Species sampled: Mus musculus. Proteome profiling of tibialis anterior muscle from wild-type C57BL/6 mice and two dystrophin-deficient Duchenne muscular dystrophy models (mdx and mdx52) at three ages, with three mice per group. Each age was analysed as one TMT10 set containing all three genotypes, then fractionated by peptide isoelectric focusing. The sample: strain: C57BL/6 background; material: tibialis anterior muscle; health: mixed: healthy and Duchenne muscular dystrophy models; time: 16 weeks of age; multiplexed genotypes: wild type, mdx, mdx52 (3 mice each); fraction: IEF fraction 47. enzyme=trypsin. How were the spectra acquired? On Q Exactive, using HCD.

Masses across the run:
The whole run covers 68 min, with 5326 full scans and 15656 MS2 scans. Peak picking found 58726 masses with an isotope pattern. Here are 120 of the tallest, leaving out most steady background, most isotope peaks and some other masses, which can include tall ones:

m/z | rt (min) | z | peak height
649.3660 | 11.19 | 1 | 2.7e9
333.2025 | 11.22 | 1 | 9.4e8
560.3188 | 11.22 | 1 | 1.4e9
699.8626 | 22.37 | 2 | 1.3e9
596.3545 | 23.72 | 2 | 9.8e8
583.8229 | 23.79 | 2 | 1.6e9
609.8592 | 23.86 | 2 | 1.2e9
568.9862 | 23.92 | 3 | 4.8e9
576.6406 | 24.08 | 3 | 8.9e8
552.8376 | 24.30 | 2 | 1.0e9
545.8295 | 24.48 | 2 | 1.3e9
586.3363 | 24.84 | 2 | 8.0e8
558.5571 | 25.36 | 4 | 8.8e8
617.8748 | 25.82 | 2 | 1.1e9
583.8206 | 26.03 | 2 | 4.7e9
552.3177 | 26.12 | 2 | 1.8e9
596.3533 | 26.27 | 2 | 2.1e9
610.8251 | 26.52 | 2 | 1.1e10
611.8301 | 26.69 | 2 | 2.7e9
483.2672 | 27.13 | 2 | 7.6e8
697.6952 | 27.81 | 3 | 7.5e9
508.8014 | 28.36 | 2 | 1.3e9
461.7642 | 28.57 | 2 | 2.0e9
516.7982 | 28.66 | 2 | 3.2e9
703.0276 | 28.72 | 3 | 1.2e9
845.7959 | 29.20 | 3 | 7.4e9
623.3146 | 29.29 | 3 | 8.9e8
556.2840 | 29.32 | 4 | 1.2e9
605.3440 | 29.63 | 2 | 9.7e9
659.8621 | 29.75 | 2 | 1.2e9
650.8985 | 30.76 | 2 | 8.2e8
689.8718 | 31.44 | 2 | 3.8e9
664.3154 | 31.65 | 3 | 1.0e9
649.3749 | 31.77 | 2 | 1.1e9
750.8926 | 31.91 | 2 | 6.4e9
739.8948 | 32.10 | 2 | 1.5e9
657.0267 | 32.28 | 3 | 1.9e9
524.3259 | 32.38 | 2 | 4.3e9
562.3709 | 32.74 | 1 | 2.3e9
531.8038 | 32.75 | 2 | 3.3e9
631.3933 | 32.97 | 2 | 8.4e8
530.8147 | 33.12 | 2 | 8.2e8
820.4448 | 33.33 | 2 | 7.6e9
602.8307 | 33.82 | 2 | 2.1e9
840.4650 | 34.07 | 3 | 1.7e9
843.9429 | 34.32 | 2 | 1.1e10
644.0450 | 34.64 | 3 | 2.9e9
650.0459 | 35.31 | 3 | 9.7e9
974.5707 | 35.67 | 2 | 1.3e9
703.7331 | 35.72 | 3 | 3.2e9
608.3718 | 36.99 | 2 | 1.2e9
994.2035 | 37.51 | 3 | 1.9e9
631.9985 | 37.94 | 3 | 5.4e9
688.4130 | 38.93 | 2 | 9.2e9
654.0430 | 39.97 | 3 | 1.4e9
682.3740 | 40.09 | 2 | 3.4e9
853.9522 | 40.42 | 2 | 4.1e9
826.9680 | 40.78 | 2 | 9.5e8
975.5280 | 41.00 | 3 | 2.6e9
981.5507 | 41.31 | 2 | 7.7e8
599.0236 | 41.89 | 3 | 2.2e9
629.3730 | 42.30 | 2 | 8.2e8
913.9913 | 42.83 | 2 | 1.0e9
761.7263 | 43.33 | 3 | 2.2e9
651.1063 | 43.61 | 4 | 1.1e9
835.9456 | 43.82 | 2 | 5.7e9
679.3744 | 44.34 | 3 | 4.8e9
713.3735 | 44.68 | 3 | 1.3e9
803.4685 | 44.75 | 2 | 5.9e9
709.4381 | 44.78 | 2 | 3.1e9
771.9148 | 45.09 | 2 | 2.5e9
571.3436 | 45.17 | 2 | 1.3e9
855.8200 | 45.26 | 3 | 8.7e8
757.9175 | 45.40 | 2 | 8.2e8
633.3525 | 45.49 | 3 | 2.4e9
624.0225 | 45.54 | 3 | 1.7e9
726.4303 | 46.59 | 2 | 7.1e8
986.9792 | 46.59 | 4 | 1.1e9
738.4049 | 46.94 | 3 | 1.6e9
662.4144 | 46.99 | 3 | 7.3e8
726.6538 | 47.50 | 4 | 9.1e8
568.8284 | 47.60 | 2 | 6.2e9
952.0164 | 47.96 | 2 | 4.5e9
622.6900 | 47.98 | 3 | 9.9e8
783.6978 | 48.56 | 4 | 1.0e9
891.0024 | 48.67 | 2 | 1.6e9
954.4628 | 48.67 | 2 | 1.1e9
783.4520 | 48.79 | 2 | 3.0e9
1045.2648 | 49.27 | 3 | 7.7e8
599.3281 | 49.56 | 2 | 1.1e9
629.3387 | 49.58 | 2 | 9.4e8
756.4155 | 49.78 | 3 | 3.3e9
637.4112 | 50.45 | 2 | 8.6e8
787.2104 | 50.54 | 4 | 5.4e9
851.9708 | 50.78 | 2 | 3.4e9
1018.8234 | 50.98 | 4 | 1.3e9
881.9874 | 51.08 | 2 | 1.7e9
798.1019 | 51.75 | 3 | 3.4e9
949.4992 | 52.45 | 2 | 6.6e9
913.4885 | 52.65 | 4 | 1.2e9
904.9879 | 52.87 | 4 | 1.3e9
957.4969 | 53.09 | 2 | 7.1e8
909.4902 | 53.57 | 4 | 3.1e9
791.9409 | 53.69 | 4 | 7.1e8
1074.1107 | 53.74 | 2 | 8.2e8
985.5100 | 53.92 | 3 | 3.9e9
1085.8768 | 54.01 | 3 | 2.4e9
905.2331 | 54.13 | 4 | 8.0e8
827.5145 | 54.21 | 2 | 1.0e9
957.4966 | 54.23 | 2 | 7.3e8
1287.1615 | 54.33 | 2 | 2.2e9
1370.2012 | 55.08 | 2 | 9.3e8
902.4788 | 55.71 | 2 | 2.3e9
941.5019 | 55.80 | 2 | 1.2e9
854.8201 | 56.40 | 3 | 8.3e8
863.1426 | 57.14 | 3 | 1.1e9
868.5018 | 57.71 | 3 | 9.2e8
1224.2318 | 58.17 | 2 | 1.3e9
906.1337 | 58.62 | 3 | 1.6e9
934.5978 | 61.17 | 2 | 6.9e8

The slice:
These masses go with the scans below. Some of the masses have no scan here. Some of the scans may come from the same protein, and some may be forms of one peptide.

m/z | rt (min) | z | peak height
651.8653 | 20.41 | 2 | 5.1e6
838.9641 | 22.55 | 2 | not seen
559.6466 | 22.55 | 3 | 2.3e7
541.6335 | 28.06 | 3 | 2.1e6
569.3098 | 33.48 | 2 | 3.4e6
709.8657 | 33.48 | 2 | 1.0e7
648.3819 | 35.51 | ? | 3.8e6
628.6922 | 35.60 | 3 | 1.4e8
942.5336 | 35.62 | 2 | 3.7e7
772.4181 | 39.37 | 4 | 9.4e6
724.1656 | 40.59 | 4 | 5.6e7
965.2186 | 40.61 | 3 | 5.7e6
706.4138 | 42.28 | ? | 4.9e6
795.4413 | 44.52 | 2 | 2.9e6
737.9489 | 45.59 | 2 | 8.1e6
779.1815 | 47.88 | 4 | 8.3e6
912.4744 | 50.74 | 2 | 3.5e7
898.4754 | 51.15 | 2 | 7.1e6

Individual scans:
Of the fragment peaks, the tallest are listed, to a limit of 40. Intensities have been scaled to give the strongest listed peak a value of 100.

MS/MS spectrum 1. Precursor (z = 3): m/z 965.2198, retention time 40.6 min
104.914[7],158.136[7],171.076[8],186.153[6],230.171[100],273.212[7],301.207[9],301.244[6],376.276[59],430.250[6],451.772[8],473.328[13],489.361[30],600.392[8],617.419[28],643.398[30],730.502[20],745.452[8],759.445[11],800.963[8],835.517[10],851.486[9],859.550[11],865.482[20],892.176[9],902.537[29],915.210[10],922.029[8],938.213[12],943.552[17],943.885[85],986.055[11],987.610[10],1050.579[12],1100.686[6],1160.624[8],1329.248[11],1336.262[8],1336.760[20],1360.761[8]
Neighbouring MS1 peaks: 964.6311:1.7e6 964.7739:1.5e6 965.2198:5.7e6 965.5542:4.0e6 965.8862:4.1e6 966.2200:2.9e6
Assigned peaks: 230.171 = whole tag, 273.212 = a1, 301.207 = b1, 376.276 = y1, 430.250 = b2, 451.772 = b4 2+, 489.361 = y2, 600.392 = y3-NH3, 617.419 = y3, 730.502 = y4, 759.445 = b7 2+, 859.550 = y5, 902.537 = b4, 943.885 = precursor-CH4SO 3+, 987.610 = y6, 1100.686 = y7, 1160.624 = b6
Peptide candidates:
  (tmt)-AQ(deam)K(tmt)DEEK(tmt)M(ox)EIQEIQLK(tmt) (prob. 99%)
From: Tropomyosin alpha-1 chain (Tpm1, P58771)

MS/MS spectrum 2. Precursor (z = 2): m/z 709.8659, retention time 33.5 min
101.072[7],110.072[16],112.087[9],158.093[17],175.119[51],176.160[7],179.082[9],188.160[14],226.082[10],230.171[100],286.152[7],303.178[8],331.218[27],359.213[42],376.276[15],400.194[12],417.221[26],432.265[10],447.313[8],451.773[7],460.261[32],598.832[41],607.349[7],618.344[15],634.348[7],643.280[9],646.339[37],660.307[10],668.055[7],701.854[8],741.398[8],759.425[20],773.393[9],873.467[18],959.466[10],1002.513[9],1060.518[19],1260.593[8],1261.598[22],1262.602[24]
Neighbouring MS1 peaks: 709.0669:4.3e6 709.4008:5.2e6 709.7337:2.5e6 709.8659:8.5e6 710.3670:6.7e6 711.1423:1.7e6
Assigned peaks: 101.072 = imm. Q, 112.087 = imm. R-NH3, 158.093 = y1-NH3, 175.119 = y1, 230.171 = whole tag, 286.152 = y2-NH3, 303.178 = y2, 331.218 = a1, 359.213 = b1, 400.194 = y3-NH3, 417.221 = y3, 432.265 = a2, 460.261 = b2, 618.344 = a3, 643.280 = y5-NH3, 646.339 = b3, 660.307 = y5, 759.425 = b4, 773.393 = y6, 873.467 = b5, 959.466 = y7, 1002.513 = b6, 1060.518 = y8
Peptide candidates:
  (tmt)-ETWLNENQR (prob. 99%)
From: Spectrin beta chain, erythrocytic (Sptb, P15508)

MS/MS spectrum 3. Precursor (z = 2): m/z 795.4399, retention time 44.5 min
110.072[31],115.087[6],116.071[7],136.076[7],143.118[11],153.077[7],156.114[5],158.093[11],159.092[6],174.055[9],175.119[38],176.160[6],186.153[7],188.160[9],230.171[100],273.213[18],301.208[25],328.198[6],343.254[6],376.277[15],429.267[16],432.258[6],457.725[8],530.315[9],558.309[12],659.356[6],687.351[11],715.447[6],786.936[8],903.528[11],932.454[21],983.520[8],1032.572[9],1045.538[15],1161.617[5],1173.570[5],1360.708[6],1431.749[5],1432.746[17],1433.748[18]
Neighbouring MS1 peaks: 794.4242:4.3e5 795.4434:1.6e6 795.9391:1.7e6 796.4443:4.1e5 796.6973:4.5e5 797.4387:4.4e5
Assigned peaks: 158.093 = y1-NH3, 175.119 = y1, 230.171 = whole tag, 273.213 = a1, 301.208 = b1, 328.198 = y3-NH3, 429.267 = b2, 432.258 = y4, 530.315 = a3, 558.309 = b3, 659.356 = a4, 687.351 = b4, 715.447 = y7, 903.528 = y9, 932.454 = b7, 1032.572 = y10, 1045.538 = b8, 1161.617 = y11
Peptide candidates:
  (tmt)-AQEESTGLLSGLR (prob. 99%)
From: General transcription factor IIH subunit 4 (Gtf2h4, O70422)

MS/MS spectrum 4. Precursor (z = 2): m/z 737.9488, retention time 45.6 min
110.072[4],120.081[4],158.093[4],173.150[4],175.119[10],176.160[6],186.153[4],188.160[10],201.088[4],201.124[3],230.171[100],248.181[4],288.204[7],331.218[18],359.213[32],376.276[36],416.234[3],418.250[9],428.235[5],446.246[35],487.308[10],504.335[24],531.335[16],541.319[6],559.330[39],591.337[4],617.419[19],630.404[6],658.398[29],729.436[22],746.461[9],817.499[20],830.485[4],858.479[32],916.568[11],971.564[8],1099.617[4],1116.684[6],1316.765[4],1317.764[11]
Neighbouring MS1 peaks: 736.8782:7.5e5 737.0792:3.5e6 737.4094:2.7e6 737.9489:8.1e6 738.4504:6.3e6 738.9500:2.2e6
Assigned peaks: 201.088 = int AE, 201.124 = int SL, 230.171 = whole tag, 331.218 = a1, 359.213 = b1, 376.276 = y1, 418.250 = a2, 428.235 = b2-H2O, 446.246 = b2, 487.308 = y2-NH3, 504.335 = y2, 531.335 = a3, 541.319 = b3-H2O, 559.330 = b3, 617.419 = y3, 630.404 = a4, 658.398 = b4, 729.436 = b5, 746.461 = y4, 817.499 = y5, 830.485 = a6, 858.479 = b6, 916.568 = y6, 971.564 = b7, 1099.617 = b8, 1116.684 = y8
Peptide candidates:
  (tmt)-ESLVAEIQK(tmt) (prob. 99%)
From: Histidine--tRNA ligase, mitochondrial (Hars2, Q99KK9)

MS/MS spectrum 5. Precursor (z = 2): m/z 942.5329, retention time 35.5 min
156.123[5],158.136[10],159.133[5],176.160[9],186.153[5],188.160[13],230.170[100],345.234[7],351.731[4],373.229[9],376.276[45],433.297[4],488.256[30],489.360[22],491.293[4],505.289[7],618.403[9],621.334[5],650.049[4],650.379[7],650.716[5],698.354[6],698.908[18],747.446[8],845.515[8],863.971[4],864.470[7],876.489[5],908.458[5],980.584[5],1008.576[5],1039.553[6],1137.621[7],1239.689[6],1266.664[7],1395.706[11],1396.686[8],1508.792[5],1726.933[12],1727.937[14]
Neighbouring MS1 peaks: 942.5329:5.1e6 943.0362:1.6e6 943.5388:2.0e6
Assigned peaks: 230.170 = whole tag, 345.234 = a1, 373.229 = b1, 376.276 = y1, 488.256 = b2, 489.360 = y2, 618.403 = y3, 698.354 = b7 2+, 698.908 = y7 2+, 747.446 = y4, 845.515 = b3, 876.489 = y5, 980.584 = a4, 1008.576 = b4, 1039.553 = y6, 1137.621 = b5, 1266.664 = b6, 1395.706 = b7, 1508.792 = b8
Peptide candidates:
  (tmt)-E(me)DK(tmt)YEEEIK(tmt) (prob. 90%)
From: Tropomyosin alpha-1 chain (Tpm1, P58771) (or a close relative)

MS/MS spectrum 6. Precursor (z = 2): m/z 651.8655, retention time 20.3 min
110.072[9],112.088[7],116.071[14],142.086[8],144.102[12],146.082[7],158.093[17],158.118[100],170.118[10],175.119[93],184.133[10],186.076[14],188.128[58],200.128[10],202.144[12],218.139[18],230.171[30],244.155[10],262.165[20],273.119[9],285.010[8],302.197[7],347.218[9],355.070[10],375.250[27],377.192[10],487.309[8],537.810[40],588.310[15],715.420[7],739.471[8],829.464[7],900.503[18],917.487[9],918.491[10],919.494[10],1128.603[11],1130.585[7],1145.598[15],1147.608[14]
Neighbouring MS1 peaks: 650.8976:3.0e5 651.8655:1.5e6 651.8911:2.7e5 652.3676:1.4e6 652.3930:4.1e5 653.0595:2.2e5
Assigned peaks: 112.088 = imm. R-NH3, 158.093 = y1-NH3, 175.119 = y1, 230.171 = whole tag, 273.119 = y2-NH3, 537.810 = y7 2+, 588.310 = y5, 715.420 = b4, 829.464 = b5, 900.503 = b6, 1128.603 = b8
Peptide candidates:
  LDK(tmt)ENAIDR (prob. 50%)
  LDK(tmt)ENALDR (prob. 50%)
These differ only by I and L, which have the same mass.
From: Tropomyosin alpha-1 chain (Tpm1, P58771) (or a close relative)

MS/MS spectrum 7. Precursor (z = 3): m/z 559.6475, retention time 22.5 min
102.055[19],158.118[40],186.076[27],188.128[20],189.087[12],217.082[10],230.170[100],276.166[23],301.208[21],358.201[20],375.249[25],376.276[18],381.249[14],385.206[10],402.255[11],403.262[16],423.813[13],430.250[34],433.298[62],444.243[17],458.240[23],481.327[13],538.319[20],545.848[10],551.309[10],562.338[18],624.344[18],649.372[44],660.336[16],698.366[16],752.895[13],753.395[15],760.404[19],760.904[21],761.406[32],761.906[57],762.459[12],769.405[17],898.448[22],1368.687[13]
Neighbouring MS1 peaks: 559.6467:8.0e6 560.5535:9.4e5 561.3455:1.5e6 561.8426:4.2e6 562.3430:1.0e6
Assigned peaks: 102.055 = imm. E, 230.170 = whole tag, 301.208 = b1, 358.201 = b4 2+, 376.276 = y1, 385.206 = b5-NH3 2+, 402.255 = a2, 430.250 = b2, 433.298 = y2, 458.240 = b6 2+, 551.309 = y8-NH3 2+, 562.338 = y3, 624.344 = y9 2+, 649.372 = y4, 698.366 = b4-NH3, 762.459 = y5, 769.405 = b5-NH3, 898.448 = b6-NH3
Peptide candidates:
  (tmt)-AEERAELSEGK(tmt) (prob. 99%)
From: Tropomyosin alpha-1 chain (Tpm1, P58771)

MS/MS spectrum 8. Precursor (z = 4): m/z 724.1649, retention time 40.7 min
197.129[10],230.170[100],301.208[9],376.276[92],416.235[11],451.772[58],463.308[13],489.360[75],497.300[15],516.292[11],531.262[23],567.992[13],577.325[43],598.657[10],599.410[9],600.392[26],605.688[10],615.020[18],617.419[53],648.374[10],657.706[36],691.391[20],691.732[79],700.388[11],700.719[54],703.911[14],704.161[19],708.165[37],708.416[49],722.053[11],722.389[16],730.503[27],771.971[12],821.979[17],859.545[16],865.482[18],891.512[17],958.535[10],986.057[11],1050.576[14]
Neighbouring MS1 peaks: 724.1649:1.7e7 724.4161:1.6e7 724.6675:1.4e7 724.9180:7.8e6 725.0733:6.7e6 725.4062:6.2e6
The same neutral mass as scan 1, at another charge and at about the same time. The peaks in common include scan 1's b1, b4 2+, y1, y2, y3, y4 and y5.
Assigned peaks: 230.170 = whole tag, 301.208 = b1, 376.276 = y1, 451.772 = b4 2+, 489.360 = y2, 516.292 = b5 2+, 598.657 = b9 3+, 599.410 = y3-H2O, 600.392 = y3-NH3, 617.419 = y3, 708.165 = precursor-CH4SO 4+, 708.416 = precursor-CH4SO 4+ M+1, 722.053 = b12 3+, 722.389 = b12 3+ M+1, 730.503 = y4, 859.545 = y5
Peptide candidates:
  (tmt)-AQ(deam)K(tmt)DEEK(tmt)M(ox)EIQEIQLK(tmt) (prob. 95%)
From: Tropomyosin alpha-1 chain (Tpm1, P58771)

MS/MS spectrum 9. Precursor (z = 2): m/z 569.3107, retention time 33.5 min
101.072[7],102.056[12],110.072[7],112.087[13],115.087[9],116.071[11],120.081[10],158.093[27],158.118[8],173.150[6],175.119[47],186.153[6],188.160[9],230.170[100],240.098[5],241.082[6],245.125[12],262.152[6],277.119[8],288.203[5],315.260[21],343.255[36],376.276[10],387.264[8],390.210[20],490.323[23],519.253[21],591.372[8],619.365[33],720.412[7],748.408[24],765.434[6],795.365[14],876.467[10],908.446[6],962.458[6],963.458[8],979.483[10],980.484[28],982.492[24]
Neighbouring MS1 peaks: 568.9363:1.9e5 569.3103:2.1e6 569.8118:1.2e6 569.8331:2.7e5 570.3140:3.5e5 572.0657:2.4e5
Assigned peaks: 101.072 = imm. Q, 102.056 = imm. E, 112.087 = imm. R-NH3, 120.081 = imm. F, 158.093 = y1-NH3, 175.119 = y1, 230.170 = whole tag, 245.125 = y2-NH3, 262.152 = y2, 277.119 = int FE, 315.260 = a1, 343.255 = b1, 390.210 = y3, 490.323 = b2, 519.253 = y4, 591.372 = a3, 619.365 = b3, 720.412 = a4, 748.408 = b4, 795.365 = y6, 876.467 = b5
Peptide candidates:
  (tmt)-LFEEQSR (prob. 99%)
From: FYVE, RhoGEF and PH domain-containing protein 5 (Fgd5, Q80UZ0)

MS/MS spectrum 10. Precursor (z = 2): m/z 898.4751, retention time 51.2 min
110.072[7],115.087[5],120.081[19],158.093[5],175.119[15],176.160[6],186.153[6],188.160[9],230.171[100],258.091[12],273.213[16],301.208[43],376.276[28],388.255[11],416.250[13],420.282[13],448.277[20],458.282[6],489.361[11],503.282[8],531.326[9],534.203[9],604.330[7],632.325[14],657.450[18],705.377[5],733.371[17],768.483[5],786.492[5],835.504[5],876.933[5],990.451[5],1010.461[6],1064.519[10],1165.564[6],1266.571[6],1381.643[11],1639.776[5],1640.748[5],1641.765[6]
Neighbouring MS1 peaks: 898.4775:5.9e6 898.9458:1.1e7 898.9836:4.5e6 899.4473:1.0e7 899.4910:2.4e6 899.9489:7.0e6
Assigned peaks: 120.081 = imm. F, 230.171 = whole tag, 273.213 = a1, 301.208 = b1, 376.276 = y1, 420.282 = a2, 448.277 = b2, 489.361 = y2, 657.450 = y4, 768.483 = y5-H2O, 786.492 = y5, 1010.461 = b6
Peptide candidates:
  (tmt)-AFPC(cam)W(kyn)DEPAIK(tmt) (prob. 85%)
  another sequence or form (prob. 15%)
From: Puromycin-sensitive aminopeptidase (Npepps, Q11011)

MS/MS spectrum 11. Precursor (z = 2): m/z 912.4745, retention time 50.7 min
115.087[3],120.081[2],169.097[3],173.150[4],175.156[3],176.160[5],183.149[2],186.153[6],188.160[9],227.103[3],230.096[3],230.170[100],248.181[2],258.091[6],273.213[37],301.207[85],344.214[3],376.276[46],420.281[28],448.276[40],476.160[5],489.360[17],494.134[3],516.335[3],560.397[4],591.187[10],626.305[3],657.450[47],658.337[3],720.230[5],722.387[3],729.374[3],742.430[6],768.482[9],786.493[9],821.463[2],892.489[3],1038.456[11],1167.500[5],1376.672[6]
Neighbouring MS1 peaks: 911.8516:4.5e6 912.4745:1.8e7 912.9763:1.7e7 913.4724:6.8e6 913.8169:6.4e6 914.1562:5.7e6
Relative to scan 10, the neutral mass is about 28.00 Da heavier. Recurring here: scan 10's b1, b2, y1, y2, y4 and y5. Shifted by that mass: that scan's b6 to 1038.456.
Assigned peaks: 120.081 = imm. F, 169.097 = int PA, 227.103 = int EP, 230.096 = int PC(cam)-CO, 230.170 = whole tag, 258.091 = int PC(cam), 273.213 = a1, 301.207 = b1, 376.276 = y1, 420.281 = a2, 448.276 = b2, 476.160 = int PC(cam)W(diox), 489.360 = y2, 494.134 = int C(cam)W(diox)D, 560.397 = y3, 591.187 = int PC(cam)W(diox)D, 657.450 = y4, 720.230 = int PC(cam)W(diox)DE, 768.482 = y5-H2O, 786.493 = y5, 1038.456 = b6, 1167.500 = b7, 1376.672 = y9
Peptide candidates:
  (tmt)-AFPC(cam)W(diox)DEPAIK(tmt) (prob. 85%)
  another sequence or form (prob. 15%)
From: Puromycin-sensitive aminopeptidase (Npepps, Q11011)

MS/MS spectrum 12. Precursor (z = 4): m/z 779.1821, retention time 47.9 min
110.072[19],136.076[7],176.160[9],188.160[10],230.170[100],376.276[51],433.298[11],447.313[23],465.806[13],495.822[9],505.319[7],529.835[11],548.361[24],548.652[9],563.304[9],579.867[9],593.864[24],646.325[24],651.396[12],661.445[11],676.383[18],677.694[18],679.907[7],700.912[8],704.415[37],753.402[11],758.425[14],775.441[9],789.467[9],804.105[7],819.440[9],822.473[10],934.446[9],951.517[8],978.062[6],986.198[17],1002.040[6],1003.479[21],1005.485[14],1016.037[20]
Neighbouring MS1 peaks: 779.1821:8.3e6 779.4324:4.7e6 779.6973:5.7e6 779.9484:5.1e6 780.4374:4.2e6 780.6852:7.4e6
Assigned peaks: 136.076 = imm. Y, 230.170 = whole tag, 376.276 = y1, 505.319 = y2, 646.325 = b4, 704.415 = y4, 753.402 = b9-H2O 2+, 804.105 = b15 3+, 819.440 = y5, 1003.479 = b7
Peptide candidates:
  (tmt)-GTE(me)DELDK(tmt)YSE(me)ALK(tmt)DAQEK(tmt) (prob. 30%)
  (tmt)-GTED(me)ELDK(tmt)YSE(me)ALK(tmt)DAQEK(tmt) (prob. 5%)
  another sequence or form (prob. 65%)
The doubt is over which residue is modified.
From: Tropomyosin alpha-1 chain (Tpm1, P58771) (or a close relative), if the peptide is right

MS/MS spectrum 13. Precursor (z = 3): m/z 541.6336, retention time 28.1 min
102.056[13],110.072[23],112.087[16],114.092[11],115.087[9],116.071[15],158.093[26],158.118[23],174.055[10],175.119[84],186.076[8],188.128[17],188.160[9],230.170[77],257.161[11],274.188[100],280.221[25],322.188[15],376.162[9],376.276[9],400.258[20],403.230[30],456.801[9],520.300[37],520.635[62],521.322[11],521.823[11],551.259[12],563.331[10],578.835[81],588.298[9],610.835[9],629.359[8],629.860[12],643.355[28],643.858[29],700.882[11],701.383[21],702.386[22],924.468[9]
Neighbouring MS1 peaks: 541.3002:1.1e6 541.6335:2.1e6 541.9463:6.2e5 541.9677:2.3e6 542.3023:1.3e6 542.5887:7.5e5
Assigned peaks: 102.056 = imm. E, 112.087 = imm. R-NH3, 158.093 = y1-NH3, 175.119 = y1, 230.170 = whole tag, 257.161 = y2-NH3, 274.188 = y2, 403.230 = y3, 520.300 = precursor-CH4SO 3+, 520.635 = precursor-CH4SO 3+ M+1, 610.835 = b6 2+
Peptide candidates:
  (tmt)-K(tmt)M(ox)ELEDEVR (prob. 90%)
From: Apolipoprotein B-100 (Apob, E9Q414)

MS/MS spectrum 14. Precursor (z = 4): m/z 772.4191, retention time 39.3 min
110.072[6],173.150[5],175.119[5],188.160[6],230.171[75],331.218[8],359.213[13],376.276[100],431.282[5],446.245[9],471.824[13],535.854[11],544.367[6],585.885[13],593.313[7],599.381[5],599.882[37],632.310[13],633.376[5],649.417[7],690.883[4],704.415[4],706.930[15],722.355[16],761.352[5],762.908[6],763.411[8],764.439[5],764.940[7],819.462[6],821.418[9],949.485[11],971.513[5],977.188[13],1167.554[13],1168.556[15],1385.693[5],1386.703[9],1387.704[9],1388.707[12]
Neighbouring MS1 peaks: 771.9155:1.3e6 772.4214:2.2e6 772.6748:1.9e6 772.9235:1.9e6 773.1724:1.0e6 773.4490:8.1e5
Assigned peaks: 230.171 = whole tag, 376.276 = y1, 632.310 = b4, 633.376 = y3, 704.415 = y4, 761.352 = b5
Peptide candidates:
  (tmt)-GTEDELDK(tmt)YSEALK(tmt)DAQEK(tmt) at M+1 (prob. 35%)
  another sequence or form (prob. 65%)
From: Tropomyosin alpha-1 chain (Tpm1, P58771) (or a close relative), if the peptide is right

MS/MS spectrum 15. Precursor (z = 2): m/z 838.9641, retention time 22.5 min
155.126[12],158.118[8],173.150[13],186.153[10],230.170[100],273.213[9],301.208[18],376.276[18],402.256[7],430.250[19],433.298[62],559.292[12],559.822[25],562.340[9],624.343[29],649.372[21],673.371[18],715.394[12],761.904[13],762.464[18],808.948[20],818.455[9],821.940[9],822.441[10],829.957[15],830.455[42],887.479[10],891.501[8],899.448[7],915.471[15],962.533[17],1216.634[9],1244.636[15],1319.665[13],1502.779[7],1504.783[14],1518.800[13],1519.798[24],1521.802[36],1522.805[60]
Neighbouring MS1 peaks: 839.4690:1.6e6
The same neutral mass as scan 7, at another charge and at about the same time. The peaks in common include scan 7's b1, b2, y1, y2, y3, y4, y5 and y9 2+.
Assigned peaks: 230.170 = whole tag, 273.213 = a1, 301.208 = b1, 376.276 = y1, 402.256 = a2, 430.250 = b2, 433.298 = y2, 559.292 = b3, 559.822 = y8 2+, 562.340 = y3, 624.343 = y9 2+, 649.372 = y4, 715.394 = b4, 762.464 = y5, 829.957 = precursor-H2O 2+, 830.455 = precursor-NH3 2+, 887.479 = a6, 891.501 = y6, 915.471 = b6, 962.533 = y7, 1216.634 = a9, 1244.636 = b9
Peptide candidates:
  (tmt)-AEERAELSEGK(tmt) (prob. 99%)
From: Tropomyosin alpha-1 chain (Tpm1, P58771)

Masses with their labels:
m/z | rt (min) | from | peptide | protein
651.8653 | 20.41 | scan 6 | LDK(tmt)ENAIDR (I or L uncertain) | Tpm1 (or a close relative)
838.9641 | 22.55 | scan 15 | (tmt)-AEERAELSEGK(tmt) | Tpm1
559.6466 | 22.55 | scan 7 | (tmt)-AEERAELSEGK(tmt) | Tpm1
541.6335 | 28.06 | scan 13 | (tmt)-K(tmt)M(ox)ELEDEVR | Apob
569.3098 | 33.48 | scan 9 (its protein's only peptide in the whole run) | (tmt)-LFEEQSR | Fgd5 (rests on one peptide)
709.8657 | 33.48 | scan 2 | (tmt)-ETWLNENQR | Sptb
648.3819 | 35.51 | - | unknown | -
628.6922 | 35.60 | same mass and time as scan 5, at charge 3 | (tmt)-E(me)DK(tmt)YEEEIK(tmt) | Tpm1 (or a close relative)
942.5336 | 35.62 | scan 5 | (tmt)-E(me)DK(tmt)YEEEIK(tmt) | Tpm1 (or a close relative)
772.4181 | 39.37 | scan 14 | (tmt)-GTEDELDK(tmt)YSEALK(tmt)DAQEK(tmt) at M+1 (only a guess) | Tpm1 (or a close relative), if the peptide is right
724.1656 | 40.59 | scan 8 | (tmt)-AQ(deam)K(tmt)DEEK(tmt)M(ox)EIQEIQLK(tmt) | Tpm1
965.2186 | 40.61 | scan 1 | (tmt)-AQ(deam)K(tmt)DEEK(tmt)M(ox)EIQEIQLK(tmt) | Tpm1
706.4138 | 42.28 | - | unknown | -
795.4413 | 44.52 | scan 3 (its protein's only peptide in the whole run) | (tmt)-AQEESTGLLSGLR | Gtf2h4 (rests on one peptide)
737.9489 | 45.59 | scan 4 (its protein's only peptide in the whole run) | (tmt)-ESLVAEIQK(tmt) | Hars2 (rests on one peptide)
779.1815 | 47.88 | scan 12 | (tmt)-GTE(me)DELDK(tmt)YSE(me)ALK(tmt)DAQEK(tmt) (only a guess) | Tpm1 (or a close relative), if the peptide is right
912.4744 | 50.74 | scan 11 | (tmt)-AFPC(cam)W(diox)DEPAIK(tmt) | Npepps
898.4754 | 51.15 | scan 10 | (tmt)-AFPC(cam)W(kyn)DEPAIK(tmt) | Npepps

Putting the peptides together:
- Scans 1, 5, 6, 7, 8 and 15: 4 peptides of Tropomyosin alpha-1 chain (Tpm1, P58771). These scans cover residues 13-21, 134-149, 179-189 and 218-226 of its 284 residues. 2 of the peptides could also come from a close relative. Scans 12 and 14 may belong here too.